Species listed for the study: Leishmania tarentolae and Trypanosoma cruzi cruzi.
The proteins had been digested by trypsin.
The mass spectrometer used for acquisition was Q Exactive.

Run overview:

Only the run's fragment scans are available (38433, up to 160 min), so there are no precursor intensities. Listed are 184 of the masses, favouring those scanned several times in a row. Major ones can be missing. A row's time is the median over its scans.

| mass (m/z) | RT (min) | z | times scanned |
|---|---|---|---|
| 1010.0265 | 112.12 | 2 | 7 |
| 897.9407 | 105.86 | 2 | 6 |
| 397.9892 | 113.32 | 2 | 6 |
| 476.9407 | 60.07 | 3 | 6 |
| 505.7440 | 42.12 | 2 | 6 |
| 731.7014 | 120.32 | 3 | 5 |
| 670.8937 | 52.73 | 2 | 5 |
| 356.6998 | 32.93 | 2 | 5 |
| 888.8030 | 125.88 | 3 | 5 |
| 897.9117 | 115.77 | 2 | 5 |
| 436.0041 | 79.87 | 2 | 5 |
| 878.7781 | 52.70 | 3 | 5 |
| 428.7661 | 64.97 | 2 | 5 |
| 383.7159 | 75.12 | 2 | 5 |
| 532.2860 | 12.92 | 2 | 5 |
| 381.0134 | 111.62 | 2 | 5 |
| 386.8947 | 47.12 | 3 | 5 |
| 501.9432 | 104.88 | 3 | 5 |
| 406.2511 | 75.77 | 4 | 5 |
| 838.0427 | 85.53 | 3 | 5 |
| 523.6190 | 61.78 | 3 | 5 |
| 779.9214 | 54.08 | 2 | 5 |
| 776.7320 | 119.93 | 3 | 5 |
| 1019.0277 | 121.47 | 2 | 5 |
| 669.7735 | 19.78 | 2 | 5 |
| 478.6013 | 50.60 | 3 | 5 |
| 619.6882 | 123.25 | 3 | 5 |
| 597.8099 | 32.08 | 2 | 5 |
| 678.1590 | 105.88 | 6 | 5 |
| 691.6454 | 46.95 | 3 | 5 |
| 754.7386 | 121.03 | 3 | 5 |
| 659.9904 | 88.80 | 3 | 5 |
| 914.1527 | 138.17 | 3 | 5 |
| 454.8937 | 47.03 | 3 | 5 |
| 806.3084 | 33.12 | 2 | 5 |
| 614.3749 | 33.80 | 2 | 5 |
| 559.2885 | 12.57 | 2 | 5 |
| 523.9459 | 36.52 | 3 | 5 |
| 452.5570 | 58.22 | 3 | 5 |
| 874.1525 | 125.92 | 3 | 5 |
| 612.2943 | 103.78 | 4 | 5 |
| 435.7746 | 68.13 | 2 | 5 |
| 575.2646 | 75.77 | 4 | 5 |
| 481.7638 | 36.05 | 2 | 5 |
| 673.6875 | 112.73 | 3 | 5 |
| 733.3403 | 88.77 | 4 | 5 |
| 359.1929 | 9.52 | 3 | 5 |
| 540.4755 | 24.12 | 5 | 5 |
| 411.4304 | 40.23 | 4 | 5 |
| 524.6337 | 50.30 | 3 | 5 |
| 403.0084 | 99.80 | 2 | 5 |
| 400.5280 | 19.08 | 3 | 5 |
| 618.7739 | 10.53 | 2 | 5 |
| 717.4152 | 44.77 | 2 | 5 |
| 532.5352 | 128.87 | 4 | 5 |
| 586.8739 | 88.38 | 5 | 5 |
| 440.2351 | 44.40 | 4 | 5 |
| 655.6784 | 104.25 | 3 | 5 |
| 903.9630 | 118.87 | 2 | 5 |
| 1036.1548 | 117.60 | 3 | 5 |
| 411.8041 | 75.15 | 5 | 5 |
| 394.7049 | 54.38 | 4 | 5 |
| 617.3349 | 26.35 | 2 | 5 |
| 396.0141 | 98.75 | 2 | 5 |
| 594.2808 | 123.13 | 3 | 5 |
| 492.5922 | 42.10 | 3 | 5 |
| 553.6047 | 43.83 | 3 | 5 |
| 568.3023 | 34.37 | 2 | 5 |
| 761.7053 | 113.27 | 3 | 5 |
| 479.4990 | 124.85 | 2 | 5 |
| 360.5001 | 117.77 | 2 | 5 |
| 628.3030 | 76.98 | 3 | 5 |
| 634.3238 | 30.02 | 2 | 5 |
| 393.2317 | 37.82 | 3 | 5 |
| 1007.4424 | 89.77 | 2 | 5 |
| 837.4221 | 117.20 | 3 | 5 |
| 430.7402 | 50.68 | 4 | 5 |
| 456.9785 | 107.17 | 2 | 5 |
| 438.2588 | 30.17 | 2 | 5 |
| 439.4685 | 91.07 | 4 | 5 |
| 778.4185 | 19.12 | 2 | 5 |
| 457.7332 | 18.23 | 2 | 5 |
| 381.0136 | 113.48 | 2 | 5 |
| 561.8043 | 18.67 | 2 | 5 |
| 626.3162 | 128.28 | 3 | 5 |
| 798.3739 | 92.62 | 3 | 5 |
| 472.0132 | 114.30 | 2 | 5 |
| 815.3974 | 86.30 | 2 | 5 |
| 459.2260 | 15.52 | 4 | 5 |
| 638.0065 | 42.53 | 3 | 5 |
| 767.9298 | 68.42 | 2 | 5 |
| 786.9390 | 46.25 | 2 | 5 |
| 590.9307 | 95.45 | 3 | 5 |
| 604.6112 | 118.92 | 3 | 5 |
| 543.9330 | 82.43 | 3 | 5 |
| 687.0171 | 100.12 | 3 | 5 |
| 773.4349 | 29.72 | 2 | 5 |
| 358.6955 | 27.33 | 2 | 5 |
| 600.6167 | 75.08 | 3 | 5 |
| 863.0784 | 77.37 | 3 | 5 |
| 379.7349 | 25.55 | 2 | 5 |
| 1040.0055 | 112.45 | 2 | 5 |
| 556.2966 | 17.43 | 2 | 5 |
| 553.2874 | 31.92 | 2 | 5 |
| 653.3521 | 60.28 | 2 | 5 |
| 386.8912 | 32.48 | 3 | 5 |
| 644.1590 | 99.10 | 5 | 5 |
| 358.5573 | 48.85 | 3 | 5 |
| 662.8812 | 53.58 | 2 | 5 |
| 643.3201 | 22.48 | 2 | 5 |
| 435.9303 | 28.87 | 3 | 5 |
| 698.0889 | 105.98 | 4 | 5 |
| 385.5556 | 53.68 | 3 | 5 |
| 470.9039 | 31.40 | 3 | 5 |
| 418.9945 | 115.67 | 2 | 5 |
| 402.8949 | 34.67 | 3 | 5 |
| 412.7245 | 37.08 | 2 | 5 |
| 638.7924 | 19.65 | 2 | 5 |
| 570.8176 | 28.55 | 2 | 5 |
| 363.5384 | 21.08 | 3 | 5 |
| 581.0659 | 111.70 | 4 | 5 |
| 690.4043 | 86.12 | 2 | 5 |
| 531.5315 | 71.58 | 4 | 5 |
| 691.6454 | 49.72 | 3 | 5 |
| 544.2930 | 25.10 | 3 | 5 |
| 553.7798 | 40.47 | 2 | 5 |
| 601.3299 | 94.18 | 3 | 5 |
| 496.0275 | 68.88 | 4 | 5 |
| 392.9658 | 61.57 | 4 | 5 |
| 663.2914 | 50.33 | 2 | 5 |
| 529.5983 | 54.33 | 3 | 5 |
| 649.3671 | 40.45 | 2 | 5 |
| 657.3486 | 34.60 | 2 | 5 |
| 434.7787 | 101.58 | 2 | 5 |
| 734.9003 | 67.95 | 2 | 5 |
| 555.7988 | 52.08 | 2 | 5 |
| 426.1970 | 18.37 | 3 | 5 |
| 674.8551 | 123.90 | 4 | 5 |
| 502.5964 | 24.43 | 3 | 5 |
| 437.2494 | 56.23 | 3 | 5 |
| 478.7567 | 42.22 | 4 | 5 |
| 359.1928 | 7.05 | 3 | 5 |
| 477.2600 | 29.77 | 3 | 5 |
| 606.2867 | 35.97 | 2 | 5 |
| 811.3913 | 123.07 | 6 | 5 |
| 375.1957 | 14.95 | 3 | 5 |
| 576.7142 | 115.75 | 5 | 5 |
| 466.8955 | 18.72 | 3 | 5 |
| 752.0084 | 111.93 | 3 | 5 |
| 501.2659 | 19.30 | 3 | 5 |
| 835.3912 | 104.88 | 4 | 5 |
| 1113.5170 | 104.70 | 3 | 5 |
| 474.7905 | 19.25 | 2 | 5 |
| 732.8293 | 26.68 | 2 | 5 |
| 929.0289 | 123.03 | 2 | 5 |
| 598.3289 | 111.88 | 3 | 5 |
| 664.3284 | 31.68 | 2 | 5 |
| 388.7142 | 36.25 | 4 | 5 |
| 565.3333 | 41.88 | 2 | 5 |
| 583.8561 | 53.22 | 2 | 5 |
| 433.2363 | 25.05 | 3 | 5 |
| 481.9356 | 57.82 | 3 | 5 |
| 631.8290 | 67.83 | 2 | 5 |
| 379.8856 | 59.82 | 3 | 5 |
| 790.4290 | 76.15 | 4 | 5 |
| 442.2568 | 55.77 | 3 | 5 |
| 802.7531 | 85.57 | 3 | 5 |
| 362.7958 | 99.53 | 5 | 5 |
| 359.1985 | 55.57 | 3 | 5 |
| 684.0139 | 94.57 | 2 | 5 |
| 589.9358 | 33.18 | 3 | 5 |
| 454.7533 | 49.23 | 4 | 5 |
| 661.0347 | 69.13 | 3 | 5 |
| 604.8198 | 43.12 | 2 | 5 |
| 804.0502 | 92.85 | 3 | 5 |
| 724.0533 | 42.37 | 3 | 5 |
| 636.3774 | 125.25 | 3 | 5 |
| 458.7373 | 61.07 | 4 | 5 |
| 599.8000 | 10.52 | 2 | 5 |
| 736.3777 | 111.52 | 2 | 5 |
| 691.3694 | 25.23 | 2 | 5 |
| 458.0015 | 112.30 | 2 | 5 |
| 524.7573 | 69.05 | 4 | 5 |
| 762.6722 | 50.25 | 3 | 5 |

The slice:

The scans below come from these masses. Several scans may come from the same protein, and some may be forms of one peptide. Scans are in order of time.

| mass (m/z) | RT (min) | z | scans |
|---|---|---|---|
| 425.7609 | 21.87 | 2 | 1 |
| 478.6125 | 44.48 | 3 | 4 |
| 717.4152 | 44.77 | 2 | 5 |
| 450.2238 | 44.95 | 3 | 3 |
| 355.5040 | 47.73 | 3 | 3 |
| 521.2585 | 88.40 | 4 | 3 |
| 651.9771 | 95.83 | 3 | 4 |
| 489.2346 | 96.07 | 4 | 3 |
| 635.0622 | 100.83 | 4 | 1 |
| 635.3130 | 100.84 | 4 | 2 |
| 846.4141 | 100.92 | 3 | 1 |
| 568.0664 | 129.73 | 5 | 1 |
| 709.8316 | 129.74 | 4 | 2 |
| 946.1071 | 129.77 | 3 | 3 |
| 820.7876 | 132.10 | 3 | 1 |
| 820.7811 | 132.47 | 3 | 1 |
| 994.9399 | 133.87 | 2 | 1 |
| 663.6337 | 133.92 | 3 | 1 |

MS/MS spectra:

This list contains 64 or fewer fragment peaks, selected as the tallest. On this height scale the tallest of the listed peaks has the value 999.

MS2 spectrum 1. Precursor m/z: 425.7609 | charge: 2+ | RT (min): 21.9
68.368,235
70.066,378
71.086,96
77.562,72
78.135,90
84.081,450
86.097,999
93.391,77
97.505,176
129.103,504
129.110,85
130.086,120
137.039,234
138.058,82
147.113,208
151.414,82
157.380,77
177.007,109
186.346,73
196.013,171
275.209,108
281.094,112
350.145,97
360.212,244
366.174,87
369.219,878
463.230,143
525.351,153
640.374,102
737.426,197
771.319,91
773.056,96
Best hit: LPDHLKK
Chance of being right: 0.99
From: Small ribosomal subunit protein uS5 C-terminal domain-containing protein (C3747_40g133, A0A2V2V3D5, Trypanosoma cruzi)
Identified fragments: y1 at 147.113, y2 at 275.209, y4 at 525.351, y5 at 640.374, y6 at 737.426, y6 2+ at 369.219, b4 at 463.230, y1-H2O at 129.103, y1-NH3 at 130.086, y6-H2O 2+ at 360.212, int(PDH) at 350.145, int(DHL) at 366.174, Imm-P at 70.066, Imm-K-NH3 at 84.081, Imm-L/I at 86.097

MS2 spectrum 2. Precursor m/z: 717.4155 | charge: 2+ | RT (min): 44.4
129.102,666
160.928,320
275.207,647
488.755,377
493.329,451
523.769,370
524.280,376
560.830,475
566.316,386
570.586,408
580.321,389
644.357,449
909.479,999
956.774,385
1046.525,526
Best hit: VVDNRLPDHLKK
Chance of being right: 0.90
From: Small ribosomal subunit protein uS5 C-terminal domain-containing protein (C3747_40g133, A0A2V2V3D5, Trypanosoma cruzi)
Identified fragments: y2 at 275.207, y9 2+ at 560.830, b8 at 909.479, b9 at 1046.525, b9 2+ at 523.769, b10 2+ at 580.321, b11 2+ at 644.357, y1-H2O at 129.102, b5-H2O at 566.316

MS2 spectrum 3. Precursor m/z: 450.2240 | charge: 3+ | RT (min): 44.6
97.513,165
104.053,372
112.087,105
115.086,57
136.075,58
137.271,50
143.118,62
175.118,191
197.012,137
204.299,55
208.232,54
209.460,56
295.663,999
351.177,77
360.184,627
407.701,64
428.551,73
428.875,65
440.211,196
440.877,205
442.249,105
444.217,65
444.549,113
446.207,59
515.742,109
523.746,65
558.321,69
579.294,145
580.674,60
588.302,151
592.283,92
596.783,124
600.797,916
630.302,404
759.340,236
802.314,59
Best hit: MGLRGDEMRQR
Chance of being right: 0.99
From: Small ribosomal subunit protein uS5 C-terminal domain-containing protein (C3747_40g133, A0A2V2V3D5, Trypanosoma cruzi)
Identified fragments: y1 at 175.118, y4 2+ at 295.663, y5 2+ at 360.184, y7 2+ at 446.207, b6 at 630.302, b7 at 759.340, b9 2+ at 523.746, y3-NH3 at 442.249, y5-H2O 2+ at 351.177, y8-NH3 2+ at 515.742, y10-NH3 2+ at 600.797, p-H2O 3+ at 444.217, p-NH3 3+ at 444.549, Imm-M at 104.053, Imm-R-NH3 at 112.087

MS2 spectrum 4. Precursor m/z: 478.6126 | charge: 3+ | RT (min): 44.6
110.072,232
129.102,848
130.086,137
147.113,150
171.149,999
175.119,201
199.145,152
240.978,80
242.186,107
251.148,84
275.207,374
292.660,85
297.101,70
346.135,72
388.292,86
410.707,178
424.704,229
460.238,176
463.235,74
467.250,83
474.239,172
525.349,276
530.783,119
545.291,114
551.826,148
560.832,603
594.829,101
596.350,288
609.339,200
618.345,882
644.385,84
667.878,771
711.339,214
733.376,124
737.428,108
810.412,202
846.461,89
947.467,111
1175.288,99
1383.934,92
Relative to scan 1, the neutral mass is about 583.31 Da heavier. Recurring here: scan 1's y1, y2, y4 and y6.
Best hit: VVDNRLPDHLKK
Chance of being right: 0.99
From: Small ribosomal subunit protein uS5 C-terminal domain-containing protein (C3747_40g133, A0A2V2V3D5, Trypanosoma cruzi)
Identified fragments: y1 at 147.113, y2 at 275.207, y3 at 388.292, y4 at 525.349, y6 at 737.428, y9 2+ at 560.832, y10 2+ at 618.345, y11 2+ at 667.878, b2 at 199.145, b5 2+ at 292.660, y1-H2O at 129.102, y1-NH3 at 130.086, y9-H2O 2+ at 551.826, y10-H2O 2+ at 609.339, a2 at 171.149, int(LK) at 242.186, int(HL) at 251.148, Imm-H at 110.072

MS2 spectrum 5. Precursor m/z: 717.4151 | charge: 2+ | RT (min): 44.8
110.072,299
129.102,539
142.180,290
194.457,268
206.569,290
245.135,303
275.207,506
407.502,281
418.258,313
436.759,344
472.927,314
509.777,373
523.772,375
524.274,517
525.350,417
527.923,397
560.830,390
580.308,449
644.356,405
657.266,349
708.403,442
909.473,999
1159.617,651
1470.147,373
The same neutral mass as scan 4, at another charge and at about the same time. Shared peaks include that scan's y2, y4 and y9 2+.
Best hit: VVDNRLPDHLKK
Chance of being right: 0.90
From: Small ribosomal subunit protein uS5 C-terminal domain-containing protein (C3747_40g133, A0A2V2V3D5, Trypanosoma cruzi)
Identified fragments: y2 at 275.207, y4 at 525.350, y9 2+ at 560.830, b8 at 909.473, b9 2+ at 523.772, b10 at 1159.617, b10 2+ at 580.308, b11 2+ at 644.356, y1-H2O at 129.102, p-H2O 2+ at 708.403, Imm-H at 110.072

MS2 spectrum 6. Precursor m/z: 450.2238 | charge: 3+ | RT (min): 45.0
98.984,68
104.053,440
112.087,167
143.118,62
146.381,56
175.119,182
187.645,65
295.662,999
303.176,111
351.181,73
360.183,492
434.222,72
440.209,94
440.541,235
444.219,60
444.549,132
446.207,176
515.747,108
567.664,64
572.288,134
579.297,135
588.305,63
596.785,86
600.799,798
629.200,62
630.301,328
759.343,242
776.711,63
The same precursor as scan 3 and at about the same time. Shared peaks include scan 3's b6, b7, y1, y4 2+, y5 2+ and y7 2+.
Best hit: MGLRGDEMRQR
Chance of being right: 0.99
From: Small ribosomal subunit protein uS5 C-terminal domain-containing protein (C3747_40g133, A0A2V2V3D5, Trypanosoma cruzi)
Identified fragments: y1 at 175.119, y2 at 303.176, y4 2+ at 295.662, y5 2+ at 360.183, y7 2+ at 446.207, b6 at 630.301, b7 at 759.343, y5-H2O 2+ at 351.181, y8-NH3 2+ at 515.747, y9-NH3 2+ at 572.288, y10-NH3 2+ at 600.799, p-H2O 3+ at 444.219, p-NH3 3+ at 444.549, Imm-M at 104.053, Imm-R-NH3 at 112.087

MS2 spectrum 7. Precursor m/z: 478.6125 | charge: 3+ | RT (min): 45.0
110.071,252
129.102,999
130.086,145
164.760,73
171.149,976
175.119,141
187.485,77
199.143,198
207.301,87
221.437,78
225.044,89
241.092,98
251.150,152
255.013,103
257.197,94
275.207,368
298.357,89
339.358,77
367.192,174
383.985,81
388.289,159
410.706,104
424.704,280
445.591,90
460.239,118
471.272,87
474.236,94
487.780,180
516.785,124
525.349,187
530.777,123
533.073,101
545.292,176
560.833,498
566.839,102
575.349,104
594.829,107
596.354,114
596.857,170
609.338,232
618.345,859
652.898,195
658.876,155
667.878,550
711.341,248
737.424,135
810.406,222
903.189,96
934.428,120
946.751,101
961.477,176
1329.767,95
The same neutral mass as scan 5, at another charge and at about the same time. Recurring here: that scan's y2, y4 and y9 2+.
Best hit: VVDNRLPDHLKK
Chance of being right: 0.99
From: Small ribosomal subunit protein uS5 C-terminal domain-containing protein (C3747_40g133, A0A2V2V3D5, Trypanosoma cruzi)
Identified fragments: y2 at 275.207, y3 at 388.289, y4 at 525.349, y6 at 737.424, y9 2+ at 560.833, y10 2+ at 618.345, y11 2+ at 667.878, y11 3+ at 445.591, b2 at 199.143, y1-H2O at 129.102, y1-NH3 at 130.086, y2-H2O at 257.197, y10-H2O 2+ at 609.338, y11-H2O 2+ at 658.876, a2 at 171.149, int(HL) at 251.150, Imm-H at 110.071

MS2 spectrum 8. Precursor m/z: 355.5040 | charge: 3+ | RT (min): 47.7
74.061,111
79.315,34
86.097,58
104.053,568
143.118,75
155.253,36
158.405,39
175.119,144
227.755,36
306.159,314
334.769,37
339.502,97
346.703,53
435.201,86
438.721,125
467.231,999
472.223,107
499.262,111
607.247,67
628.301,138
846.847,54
Best hit: MGLRGDEMR
Chance of being right: 0.99
From: Small ribosomal subunit protein uS5 C-terminal domain-containing protein (C3747_40g133, A0A2V2V3D5, Trypanosoma cruzi)
Identified fragments: y1 at 175.119, y2 at 306.159, y3 at 435.201, y5 at 607.247, y7 2+ at 438.721, y8 2+ at 467.231, Imm-L/I at 86.097, Imm-M at 104.053

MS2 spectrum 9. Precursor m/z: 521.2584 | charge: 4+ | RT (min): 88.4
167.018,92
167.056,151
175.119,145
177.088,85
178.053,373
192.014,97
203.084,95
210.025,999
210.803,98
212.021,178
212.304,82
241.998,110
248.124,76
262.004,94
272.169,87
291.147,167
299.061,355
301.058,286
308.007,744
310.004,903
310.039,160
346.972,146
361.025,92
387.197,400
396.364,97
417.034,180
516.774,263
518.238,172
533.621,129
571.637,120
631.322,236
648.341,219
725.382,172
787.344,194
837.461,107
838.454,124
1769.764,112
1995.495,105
Best hit: KGMMAMHPPGKDGLLMPDR
Chance of being right: 0.90
From: Small ribosomal subunit protein uS5 C-terminal domain-containing protein (C3747_40g133, A0A2V2V3D5, Trypanosoma cruzi)
Identified fragments: y1 at 175.119, y3 at 387.197, y4 at 518.238, y5 at 631.322, y12 2+ at 648.341, b7 at 787.344

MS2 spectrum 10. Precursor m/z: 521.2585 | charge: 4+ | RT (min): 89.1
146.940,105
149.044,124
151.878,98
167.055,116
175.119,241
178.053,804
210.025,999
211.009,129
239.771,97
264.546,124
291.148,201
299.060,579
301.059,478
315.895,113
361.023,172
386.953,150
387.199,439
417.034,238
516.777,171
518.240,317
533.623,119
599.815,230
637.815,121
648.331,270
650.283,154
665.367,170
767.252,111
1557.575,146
Same precursor as scan 9. Recurring here: that scan's y1, y3 and y4.
Best hit: KGMMAMHPPGKDGLLMPDR
Chance of being right: 0.90
From: Small ribosomal subunit protein uS5 C-terminal domain-containing protein (C3747_40g133, A0A2V2V3D5, Trypanosoma cruzi)
Identified fragments: y1 at 175.119, y3 at 387.199, y4 at 518.240, y11 2+ at 599.815, b6 at 650.283

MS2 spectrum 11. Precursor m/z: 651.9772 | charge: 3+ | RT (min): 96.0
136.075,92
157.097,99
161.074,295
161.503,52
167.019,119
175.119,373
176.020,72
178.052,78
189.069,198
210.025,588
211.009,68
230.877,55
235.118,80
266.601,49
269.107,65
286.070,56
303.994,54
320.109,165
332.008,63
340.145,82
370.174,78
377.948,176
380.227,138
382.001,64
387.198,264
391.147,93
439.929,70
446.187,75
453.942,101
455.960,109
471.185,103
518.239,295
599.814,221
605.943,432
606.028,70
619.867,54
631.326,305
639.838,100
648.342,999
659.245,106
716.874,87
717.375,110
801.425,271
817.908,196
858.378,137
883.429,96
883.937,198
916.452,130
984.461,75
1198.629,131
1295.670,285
Against scan 9, the neutral mass is about 128.09 Da lighter. The peaks in common include that scan's y1, y3, y4, y5 and y12 2+. Shifted by that mass: scan 9's b7 to 659.245 (b6 here).
Best hit: GMMAMHPPGKDGLLMPDR
Chance of being right: 0.99
From: Small ribosomal subunit protein uS5 C-terminal domain-containing protein (C3747_40g133, A0A2V2V3D5, Trypanosoma cruzi)
Identified fragments: y1 at 175.119, y3 at 387.198, y4 at 518.239, y5 at 631.326, y7 at 801.425, y8 at 916.452, y11 at 1198.629, y11 2+ at 599.814, y12 at 1295.670, y12 2+ at 648.342, y13 2+ at 716.874, y15 2+ at 817.908, y16 2+ at 883.429, b2 at 189.069, b3 at 320.109, b4 at 391.147, b6 at 659.245, y3-NH3 at 370.174, a2 at 161.074, int(HP) at 235.118, int(MH) at 269.107, int(AMH) at 340.145, int(PPGK) at 380.227, int(MAMH) at 471.185, y13 2+ iso1 at 717.375, y16 2+ iso1 at 883.937

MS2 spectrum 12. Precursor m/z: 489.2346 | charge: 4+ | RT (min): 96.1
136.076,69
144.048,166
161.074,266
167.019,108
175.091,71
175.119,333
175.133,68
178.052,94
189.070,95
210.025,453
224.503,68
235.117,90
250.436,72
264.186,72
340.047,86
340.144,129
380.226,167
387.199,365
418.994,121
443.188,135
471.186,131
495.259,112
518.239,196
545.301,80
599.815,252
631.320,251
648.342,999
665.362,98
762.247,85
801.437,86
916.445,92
The same neutral mass as scan 11, in a different charge state and at about the same time. The peaks in common include that scan's y1, y3, y4, y5, y7, y8, y11 2+ and y12 2+.
Best hit: GMMAMHPPGKDGLLMPDR
Chance of being right: 0.99
From: Small ribosomal subunit protein uS5 C-terminal domain-containing protein (C3747_40g133, A0A2V2V3D5, Trypanosoma cruzi)
Identified fragments: y1 at 175.119, y3 at 387.199, y4 at 518.239, y5 at 631.320, y7 at 801.437, y8 at 916.445, y11 2+ at 599.815, y12 2+ at 648.342, b2 at 189.070, a2 at 161.074, int(HP) at 235.117, int(AMH) at 340.144, int(PPGK) at 380.226, int(MAMH) at 471.186, int(PPGKD) at 495.259

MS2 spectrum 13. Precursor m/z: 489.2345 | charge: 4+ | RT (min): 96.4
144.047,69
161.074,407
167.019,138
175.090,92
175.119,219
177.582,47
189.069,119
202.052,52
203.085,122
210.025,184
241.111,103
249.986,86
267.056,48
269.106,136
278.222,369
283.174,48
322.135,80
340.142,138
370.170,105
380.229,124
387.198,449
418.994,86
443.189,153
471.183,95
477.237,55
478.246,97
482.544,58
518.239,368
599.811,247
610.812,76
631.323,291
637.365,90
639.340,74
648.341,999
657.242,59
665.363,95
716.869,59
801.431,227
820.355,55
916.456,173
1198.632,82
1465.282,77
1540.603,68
Same precursor as scan 12 and at about the same time. Recurring here: scan 12's y1, y3, y4, y5, y7, y8, y11 2+ and y12 2+.
Best hit: GMMAMHPPGKDGLLMPDR
Chance of being right: 0.99
From: Small ribosomal subunit protein uS5 C-terminal domain-containing protein (C3747_40g133, A0A2V2V3D5, Trypanosoma cruzi)
Identified fragments: y1 at 175.119, y3 at 387.198, y4 at 518.239, y5 at 631.323, y7 at 801.431, y8 at 916.456, y11 at 1198.632, y11 2+ at 599.811, y12 2+ at 648.341, y13 2+ at 716.869, y13 3+ at 478.246, b2 at 189.069, y3-NH3 at 370.170, y12-H2O 2+ at 639.340, a2 at 161.074, int(MA-CO) at 175.090, int(MA) at 203.085, int(MH-CO) at 241.111, int(MH) at 269.106, int(PGK) at 283.174, int(AMH) at 340.142, int(PPGK) at 380.229, int(MAMH) at 471.183

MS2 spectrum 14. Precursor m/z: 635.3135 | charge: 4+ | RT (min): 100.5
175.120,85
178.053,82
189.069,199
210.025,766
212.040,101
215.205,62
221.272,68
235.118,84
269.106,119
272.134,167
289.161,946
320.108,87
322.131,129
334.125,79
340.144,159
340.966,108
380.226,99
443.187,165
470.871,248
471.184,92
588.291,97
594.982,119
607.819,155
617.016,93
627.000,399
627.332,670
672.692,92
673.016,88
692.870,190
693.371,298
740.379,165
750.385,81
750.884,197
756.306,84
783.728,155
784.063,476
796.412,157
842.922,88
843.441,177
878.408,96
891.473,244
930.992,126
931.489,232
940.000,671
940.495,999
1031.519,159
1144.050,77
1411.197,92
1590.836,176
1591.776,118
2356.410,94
Best hit: GMMAMHPPGKDGLLMPDRVVDNR at M+1
Chance of being right: 0.90
From: Small ribosomal subunit protein uS5 C-terminal domain-containing protein (C3747_40g133, A0A2V2V3D5, Trypanosoma cruzi)
Identified fragments: y1 at 175.120, y2 at 289.161, y10 2+ at 607.819, y12 2+ at 692.870, y13 2+ at 750.385, y16 2+ at 891.473, y17 2+ at 940.000, y17 3+ at 627.000, y18 3+ at 672.692, y21 3+ at 783.728, b2 at 189.069, b3 at 320.108, b7 at 756.306, y2-NH3 at 272.134, y17-H2O 2+ at 930.992, y17-NH3 2+ at 931.489, int(MMA) at 334.125, int(AMH) at 340.144, int(MAMH) at 471.184, y17 3+ iso1 at 627.332, y12 2+ iso1 at 693.371, y13 2+ iso1 at 750.884, y21 3+ iso1 at 784.063, y17 2+ iso1 at 940.495

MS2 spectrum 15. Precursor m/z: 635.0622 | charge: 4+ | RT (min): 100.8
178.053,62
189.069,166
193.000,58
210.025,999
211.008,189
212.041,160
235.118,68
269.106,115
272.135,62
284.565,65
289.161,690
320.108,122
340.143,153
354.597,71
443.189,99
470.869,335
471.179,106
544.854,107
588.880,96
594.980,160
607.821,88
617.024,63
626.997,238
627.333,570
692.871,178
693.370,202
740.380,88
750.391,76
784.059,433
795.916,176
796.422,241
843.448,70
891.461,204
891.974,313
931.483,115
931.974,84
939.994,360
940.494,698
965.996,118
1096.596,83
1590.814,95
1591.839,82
Compared with scan 11, the neutral mass is about 583.31 Da heavier. The peaks in common include scan 11's b2 and b3. Moved by the same mass, divided by the ion's charge: scan 11's y11 2+ to 891.461 (y16 2+ here), y12 2+ to 939.994 (y17 2+ here).
Best hit: GMMAMHPPGKDGLLMPDRVVDNR
Chance of being right: 0.90
From: Small ribosomal subunit protein uS5 C-terminal domain-containing protein (C3747_40g133, A0A2V2V3D5, Trypanosoma cruzi)
Identified fragments: y2 at 289.161, y10 2+ at 607.821, y12 2+ at 692.871, y13 2+ at 750.391, y16 2+ at 891.461, y17 2+ at 939.994, y17 3+ at 626.997, b2 at 189.069, b3 at 320.108, y2-NH3 at 272.135, y17-NH3 2+ at 931.483, int(AMH) at 340.143, y12 2+ iso1 at 693.370, y17 2+ iso1 at 940.494

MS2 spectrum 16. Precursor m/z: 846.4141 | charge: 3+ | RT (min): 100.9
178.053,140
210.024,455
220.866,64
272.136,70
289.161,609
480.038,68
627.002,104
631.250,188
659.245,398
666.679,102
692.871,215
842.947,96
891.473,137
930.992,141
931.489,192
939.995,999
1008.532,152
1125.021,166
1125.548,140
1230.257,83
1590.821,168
Same neutral mass as scan 15, in a different charge state and at about the same time. Recurring here: that scan's y2, y12 2+, y16 2+ and y17 2+.
Best hit: GMMAMHPPGKDGLLMPDRVVDNR
Chance of being right: 0.90
From: Small ribosomal subunit protein uS5 C-terminal domain-containing protein (C3747_40g133, A0A2V2V3D5, Trypanosoma cruzi)
Identified fragments: y2 at 289.161, y12 2+ at 692.871, y15 2+ at 842.947, y16 2+ at 891.473, y17 2+ at 939.995, y18 2+ at 1008.532, b6 at 659.245, b21 2+ at 1125.021, y2-NH3 at 272.136, y17-H2O 2+ at 930.992, y17-NH3 2+ at 931.489, a6 at 631.250

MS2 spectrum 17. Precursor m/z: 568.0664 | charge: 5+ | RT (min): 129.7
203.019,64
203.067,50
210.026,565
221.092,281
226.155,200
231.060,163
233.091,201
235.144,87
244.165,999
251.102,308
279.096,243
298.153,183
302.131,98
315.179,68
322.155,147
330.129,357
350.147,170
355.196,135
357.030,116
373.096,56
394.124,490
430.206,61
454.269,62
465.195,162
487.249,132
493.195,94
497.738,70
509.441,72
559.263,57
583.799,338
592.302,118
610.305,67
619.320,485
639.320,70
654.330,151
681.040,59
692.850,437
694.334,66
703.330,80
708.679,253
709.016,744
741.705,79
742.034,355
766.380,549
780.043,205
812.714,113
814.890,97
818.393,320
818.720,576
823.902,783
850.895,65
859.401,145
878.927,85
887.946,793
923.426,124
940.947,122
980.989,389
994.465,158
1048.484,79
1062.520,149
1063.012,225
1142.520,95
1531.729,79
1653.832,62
Best hit: GYYDDVYWKDFFAGSREHLNEPK
Chance of being right: 0.99
From: Small ribosomal subunit protein uS5 C-terminal domain-containing protein (C3747_40g133, A0A2V2V3D5, Trypanosoma cruzi)
Identified fragments: y2 at 244.165, y4 at 487.249, y10 2+ at 583.799, y11 2+ at 619.320, y12 2+ at 692.850, y13 2+ at 766.380, y14 2+ at 823.902, y15 2+ at 887.946, y15 3+ at 592.302, y16 2+ at 980.989, y16 3+ at 654.330, y17 2+ at 1062.520, y17 3+ at 708.679, y18 3+ at 741.705, y19 3+ at 780.043, y20 3+ at 818.393, b2 at 221.092, y2-H2O at 226.155, y3-H2O at 355.196, y11-H2O 2+ at 610.305, y14-H2O 2+ at 814.890, int(DD-CO) at 203.067, int(DD) at 231.060, int(YD-CO) at 251.102, int(YD) at 279.096, int(WK) at 315.179, int(YW-CO) at 322.155, int(DDV) at 330.129, int(YW) at 350.147, int(YDD) at 394.124, int(WKD) at 430.206, int(YDDV) at 493.195, y20 3+ iso1 at 818.720, y17 2+ iso1 at 1063.012

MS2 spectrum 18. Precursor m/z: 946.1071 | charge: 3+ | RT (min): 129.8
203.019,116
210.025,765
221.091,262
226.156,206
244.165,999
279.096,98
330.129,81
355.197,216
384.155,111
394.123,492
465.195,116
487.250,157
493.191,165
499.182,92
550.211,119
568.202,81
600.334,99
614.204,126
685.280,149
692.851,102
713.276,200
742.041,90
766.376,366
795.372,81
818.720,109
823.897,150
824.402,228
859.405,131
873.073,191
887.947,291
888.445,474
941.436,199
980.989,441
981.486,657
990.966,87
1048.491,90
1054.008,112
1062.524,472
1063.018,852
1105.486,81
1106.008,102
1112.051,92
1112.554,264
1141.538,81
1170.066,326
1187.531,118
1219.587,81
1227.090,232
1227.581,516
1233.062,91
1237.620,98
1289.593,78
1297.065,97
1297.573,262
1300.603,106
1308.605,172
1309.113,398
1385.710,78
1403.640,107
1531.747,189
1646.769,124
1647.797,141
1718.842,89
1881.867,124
The same neutral mass as scan 17, at another charge and at about the same time. Recurring here: that scan's y2, y4, y12 2+, y13 2+, y14 2+, y15 2+, y16 2+ and y17 2+.
Best hit: GYYDDVYWKDFFAGSREHLNEPK
Chance of being right: 0.99
From: Small ribosomal subunit protein uS5 C-terminal domain-containing protein (C3747_40g133, A0A2V2V3D5, Trypanosoma cruzi)
Identified fragments: y2 at 244.165, y4 at 487.250, y5 at 600.334, y11 at 1237.620, y12 2+ at 692.851, y13 at 1531.747, y13 2+ at 766.376, y14 at 1646.769, y14 2+ at 823.897, y15 2+ at 887.947, y16 2+ at 980.989, y17 2+ at 1062.524, y18 2+ at 1112.051, y20 2+ at 1227.090, y21 2+ at 1308.605, b2 at 221.091, b3 at 384.155, b4 at 499.182, b5 at 614.204, b6 at 713.276, b21 2+ at 1297.065, y2-H2O at 226.156, y3-H2O at 355.197, y17-NH3 2+ at 1054.008, a6 at 685.280, int(DDV) at 330.129, int(YDD) at 394.123, int(YDDV) at 493.191, y14 2+ iso1 at 824.402, y15 2+ iso1 at 888.445, y16 2+ iso1 at 981.486, y17 2+ iso1 at 1063.018, y20 2+ iso1 at 1227.581, b21 2+ iso1 at 1297.573, y21 2+ iso1 at 1309.113

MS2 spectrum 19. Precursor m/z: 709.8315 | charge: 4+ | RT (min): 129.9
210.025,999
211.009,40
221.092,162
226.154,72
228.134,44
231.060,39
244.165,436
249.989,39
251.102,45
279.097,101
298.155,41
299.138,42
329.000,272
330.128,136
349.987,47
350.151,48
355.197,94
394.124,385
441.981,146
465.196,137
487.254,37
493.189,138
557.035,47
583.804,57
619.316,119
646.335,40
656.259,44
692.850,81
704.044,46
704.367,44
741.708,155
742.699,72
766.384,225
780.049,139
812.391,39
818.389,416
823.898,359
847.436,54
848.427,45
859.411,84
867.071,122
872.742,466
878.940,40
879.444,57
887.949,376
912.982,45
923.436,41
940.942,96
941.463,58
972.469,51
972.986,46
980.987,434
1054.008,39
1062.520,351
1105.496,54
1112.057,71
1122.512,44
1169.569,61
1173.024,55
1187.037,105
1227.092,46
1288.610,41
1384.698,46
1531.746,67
The same neutral mass as scan 17, at another charge and at about the same time. The peaks in common include that scan's y13 2+, y14 2+, y15 2+, y16 2+, y17 2+, y18 3+, y19 3+ and y20 3+.
Best hit: GYYDDVYWKDFFAGSREHLNEPK
Chance of being right: 0.99
From: Small ribosomal subunit protein uS5 C-terminal domain-containing protein (C3747_40g133, A0A2V2V3D5, Trypanosoma cruzi)
Identified fragments: y2 at 244.165, y4 at 487.254, y10 2+ at 583.804, y11 2+ at 619.316, y12 at 1384.698, y12 2+ at 692.850, y13 at 1531.746, y13 2+ at 766.384, y14 2+ at 823.898, y15 2+ at 887.949, y16 2+ at 980.987, y17 2+ at 1062.520, y18 2+ at 1112.057, y18 3+ at 741.708, y19 2+ at 1169.569, y19 3+ at 780.049, y20 2+ at 1227.092, y20 3+ at 818.389, y21 3+ at 872.742, b2 at 221.092, y2-H2O at 226.154, y3-H2O at 355.197, y7-H2O at 848.427, y15-H2O 2+ at 878.940, y15-NH3 2+ at 879.444, y16-NH3 2+ at 972.469, y17-NH3 2+ at 1054.008, int(LN) at 228.134, int(DD) at 231.060, int(YD-CO) at 251.102, int(YD) at 279.097, int(DDV) at 330.128, int(YW) at 350.151, int(YDD) at 394.124

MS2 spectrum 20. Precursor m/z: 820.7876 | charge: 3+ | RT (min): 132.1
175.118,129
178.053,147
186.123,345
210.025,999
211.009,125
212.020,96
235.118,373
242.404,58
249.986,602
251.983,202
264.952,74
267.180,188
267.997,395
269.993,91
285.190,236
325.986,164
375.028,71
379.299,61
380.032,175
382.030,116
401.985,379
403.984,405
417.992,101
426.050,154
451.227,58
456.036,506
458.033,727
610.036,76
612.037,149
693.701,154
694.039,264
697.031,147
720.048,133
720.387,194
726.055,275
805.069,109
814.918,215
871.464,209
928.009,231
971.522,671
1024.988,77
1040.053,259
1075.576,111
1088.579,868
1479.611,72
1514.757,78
Best hit: GKVPHSLIYNIYPYLEEIRR
Chance of being right: 0.90
From: Small ribosomal subunit protein uS5 C-terminal domain-containing protein (C3747_40g133, A0A2V2V3D5, Trypanosoma cruzi)
Identified fragments: y1 at 175.118, y8 at 1075.576, y12 2+ at 814.918, y13 2+ at 871.464, y14 2+ at 928.009, y15 2+ at 971.522, y16 2+ at 1040.053, y17 2+ at 1088.579, y17 3+ at 726.055, b2 at 186.123, b3 at 285.190, b3-H2O at 267.180

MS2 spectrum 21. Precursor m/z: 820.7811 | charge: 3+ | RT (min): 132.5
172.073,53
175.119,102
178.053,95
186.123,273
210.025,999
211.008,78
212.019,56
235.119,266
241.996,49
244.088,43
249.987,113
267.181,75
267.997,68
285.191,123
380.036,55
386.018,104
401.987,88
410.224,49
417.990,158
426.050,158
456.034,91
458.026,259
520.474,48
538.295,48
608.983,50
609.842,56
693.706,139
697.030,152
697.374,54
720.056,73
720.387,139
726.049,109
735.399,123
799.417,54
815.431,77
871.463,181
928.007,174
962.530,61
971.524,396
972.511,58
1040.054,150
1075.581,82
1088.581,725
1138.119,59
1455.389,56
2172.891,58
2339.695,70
The same precursor as scan 20 and at about the same time. The peaks in common include that scan's b3, y1, y8, y13 2+, y14 2+, y15 2+, y16 2+ and y17 2+.
Best hit: GKVPHSLIYNIYPYLEEIRR
Chance of being right: 0.90
From: Small ribosomal subunit protein uS5 C-terminal domain-containing protein (C3747_40g133, A0A2V2V3D5, Trypanosoma cruzi)
Identified fragments: y1 at 175.119, y8 at 1075.581, y8 2+ at 538.295, y13 2+ at 871.463, y14 2+ at 928.007, y15 2+ at 971.524, y16 2+ at 1040.054, y17 2+ at 1088.581, y18 2+ at 1138.119, b2 at 186.123, b3 at 285.191, y15-H2O 2+ at 962.530, b3-H2O at 267.181

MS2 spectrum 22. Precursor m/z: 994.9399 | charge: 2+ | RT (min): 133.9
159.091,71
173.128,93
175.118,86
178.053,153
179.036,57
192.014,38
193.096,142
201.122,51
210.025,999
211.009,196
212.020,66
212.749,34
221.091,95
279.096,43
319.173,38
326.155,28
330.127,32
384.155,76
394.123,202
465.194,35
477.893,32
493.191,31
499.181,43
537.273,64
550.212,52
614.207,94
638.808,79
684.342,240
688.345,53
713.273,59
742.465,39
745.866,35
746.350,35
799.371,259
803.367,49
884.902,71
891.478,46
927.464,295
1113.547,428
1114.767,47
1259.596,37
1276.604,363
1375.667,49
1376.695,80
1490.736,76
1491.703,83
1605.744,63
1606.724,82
Relative to scan 19, this peptide measures about 847.43 Da lighter. The peaks in common include scan 19's b2. Moved by the same mass, divided by the ion's charge: scan 19's y12 to 537.273 (y5 here), y17 2+ to 638.808 (y10 2+ here), y18 2+ to 688.345 (y11 2+ here), y19 2+ to 745.866 (y12 2+ here), y20 2+ to 803.367 (y13 2+ here).
Best hit: GYYDDVYWKDFFAGSR
Chance of being right: 0.99
From: Small ribosomal subunit protein uS5 C-terminal domain-containing protein (C3747_40g133, A0A2V2V3D5, Trypanosoma cruzi)
Identified fragments: y1 at 175.118, y3 at 319.173, y5 at 537.273, y6 at 684.342, y7 at 799.371, y8 at 927.464, y9 at 1113.547, y10 at 1276.604, y10 2+ at 638.808, y11 at 1375.667, y11 2+ at 688.345, y12 2+ at 745.866, y13 at 1605.744, y13 2+ at 803.367, y14 2+ at 884.902, b2 at 221.091, b3 at 384.155, b4 at 499.181, b5 at 614.207, b6 at 713.273, y10-NH3 at 1259.596, a2 at 193.096, int(YD) at 279.096, int(DDV) at 330.127, int(YDD) at 394.123, int(YDDV) at 493.191, Imm-W at 159.091

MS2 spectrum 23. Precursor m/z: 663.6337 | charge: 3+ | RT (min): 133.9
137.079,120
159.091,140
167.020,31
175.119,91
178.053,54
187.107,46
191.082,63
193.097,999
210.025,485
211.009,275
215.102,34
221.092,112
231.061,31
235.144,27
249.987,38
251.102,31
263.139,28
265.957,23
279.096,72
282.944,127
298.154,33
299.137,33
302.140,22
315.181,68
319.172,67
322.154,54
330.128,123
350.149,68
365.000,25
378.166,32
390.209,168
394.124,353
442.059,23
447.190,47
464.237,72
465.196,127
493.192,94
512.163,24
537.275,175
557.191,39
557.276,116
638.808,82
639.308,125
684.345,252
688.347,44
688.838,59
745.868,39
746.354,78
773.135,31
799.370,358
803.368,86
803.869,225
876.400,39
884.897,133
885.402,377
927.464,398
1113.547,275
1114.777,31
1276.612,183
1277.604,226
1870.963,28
Same neutral mass as scan 22, in a different charge state and at about the same time. The peaks in common include that scan's y7, y8, y9, y10, y10 2+, y11 2+, y13 2+ and y14 2+.
Best hit: GYYDDVYWKDFFAGSR
Chance of being right: 0.99
From: Small ribosomal subunit protein uS5 C-terminal domain-containing protein (C3747_40g133, A0A2V2V3D5, Trypanosoma cruzi)
Identified fragments: y1 at 175.119, y3 at 319.172, y4 at 390.209, y5 at 537.275, y6 at 684.345, y7 at 799.370, y8 at 927.464, y8 2+ at 464.237, y9 at 1113.547, y9 2+ at 557.276, y10 at 1276.612, y10 2+ at 638.808, y11 2+ at 688.347, y13 2+ at 803.368, y14 2+ at 884.897, b2 at 221.092, a2 at 193.097, int(DV-CO) at 187.107, int(DV) at 215.102, int(DD) at 231.061, int(VY-CO) at 235.144, int(YD-CO) at 251.102, int(VY) at 263.139, int(YD) at 279.096, int(WK) at 315.181, int(YW-CO) at 322.154, int(DDV) at 330.128, int(YW) at 350.149, int(DVY) at 378.166, int(YDD) at 394.124, int(YDDV) at 493.192, int(YYDD) at 557.191, Imm-W at 159.091, y10 2+ iso1 at 639.308, y10 iso1 at 1277.604

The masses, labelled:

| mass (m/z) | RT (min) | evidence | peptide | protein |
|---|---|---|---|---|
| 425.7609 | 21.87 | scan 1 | LPDHLKK | Small ribosomal subunit protein uS5 C-terminal domain-containing protein (A0A2V2V3D5) |
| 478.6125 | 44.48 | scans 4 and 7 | VVDNRLPDHLKK | Small ribosomal subunit protein uS5 C-terminal domain-containing protein (A0A2V2V3D5) |
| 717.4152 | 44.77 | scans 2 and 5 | VVDNRLPDHLKK | Small ribosomal subunit protein uS5 C-terminal domain-containing protein (A0A2V2V3D5) |
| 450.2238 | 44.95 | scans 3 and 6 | MGLRGDEMRQR | Small ribosomal subunit protein uS5 C-terminal domain-containing protein (A0A2V2V3D5) |
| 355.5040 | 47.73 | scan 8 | MGLRGDEMR | Small ribosomal subunit protein uS5 C-terminal domain-containing protein (A0A2V2V3D5) |
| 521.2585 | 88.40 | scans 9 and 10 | KGMMAMHPPGKDGLLMPDR | Small ribosomal subunit protein uS5 C-terminal domain-containing protein (A0A2V2V3D5) |
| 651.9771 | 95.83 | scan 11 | GMMAMHPPGKDGLLMPDR | Small ribosomal subunit protein uS5 C-terminal domain-containing protein (A0A2V2V3D5) |
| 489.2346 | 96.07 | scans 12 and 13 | GMMAMHPPGKDGLLMPDR | Small ribosomal subunit protein uS5 C-terminal domain-containing protein (A0A2V2V3D5) |
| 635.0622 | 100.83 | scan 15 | GMMAMHPPGKDGLLMPDRVVDNR | Small ribosomal subunit protein uS5 C-terminal domain-containing protein (A0A2V2V3D5) |
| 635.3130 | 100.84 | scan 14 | GMMAMHPPGKDGLLMPDRVVDNR at M+1 | Small ribosomal subunit protein uS5 C-terminal domain-containing protein (A0A2V2V3D5) |
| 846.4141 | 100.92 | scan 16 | GMMAMHPPGKDGLLMPDRVVDNR | Small ribosomal subunit protein uS5 C-terminal domain-containing protein (A0A2V2V3D5) |
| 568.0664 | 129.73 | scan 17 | GYYDDVYWKDFFAGSREHLNEPK | Small ribosomal subunit protein uS5 C-terminal domain-containing protein (A0A2V2V3D5) |
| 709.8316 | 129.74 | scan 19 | GYYDDVYWKDFFAGSREHLNEPK | Small ribosomal subunit protein uS5 C-terminal domain-containing protein (A0A2V2V3D5) |
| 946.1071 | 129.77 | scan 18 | GYYDDVYWKDFFAGSREHLNEPK | Small ribosomal subunit protein uS5 C-terminal domain-containing protein (A0A2V2V3D5) |
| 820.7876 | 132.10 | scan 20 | GKVPHSLIYNIYPYLEEIRR | Small ribosomal subunit protein uS5 C-terminal domain-containing protein (A0A2V2V3D5) |
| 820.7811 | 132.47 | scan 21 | GKVPHSLIYNIYPYLEEIRR | Small ribosomal subunit protein uS5 C-terminal domain-containing protein (A0A2V2V3D5) |
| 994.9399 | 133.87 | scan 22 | GYYDDVYWKDFFAGSR | Small ribosomal subunit protein uS5 C-terminal domain-containing protein (A0A2V2V3D5) |
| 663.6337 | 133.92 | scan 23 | GYYDDVYWKDFFAGSR | Small ribosomal subunit protein uS5 C-terminal domain-containing protein (A0A2V2V3D5) |

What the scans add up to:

- Scans 1, 2, 3, 4, 5, 6, 7, 8, 9, 10, 11, 12, 13, 14, 15, 16, 17, 18, 19, 20, 21, 22 and 23: 10 peptides of Small ribosomal subunit protein uS5 C-terminal domain-containing protein (C3747_40g133, A0A2V2V3D5, Trypanosoma cruzi). These scans cover residues 290-309 and 311-375 of its 434 residues.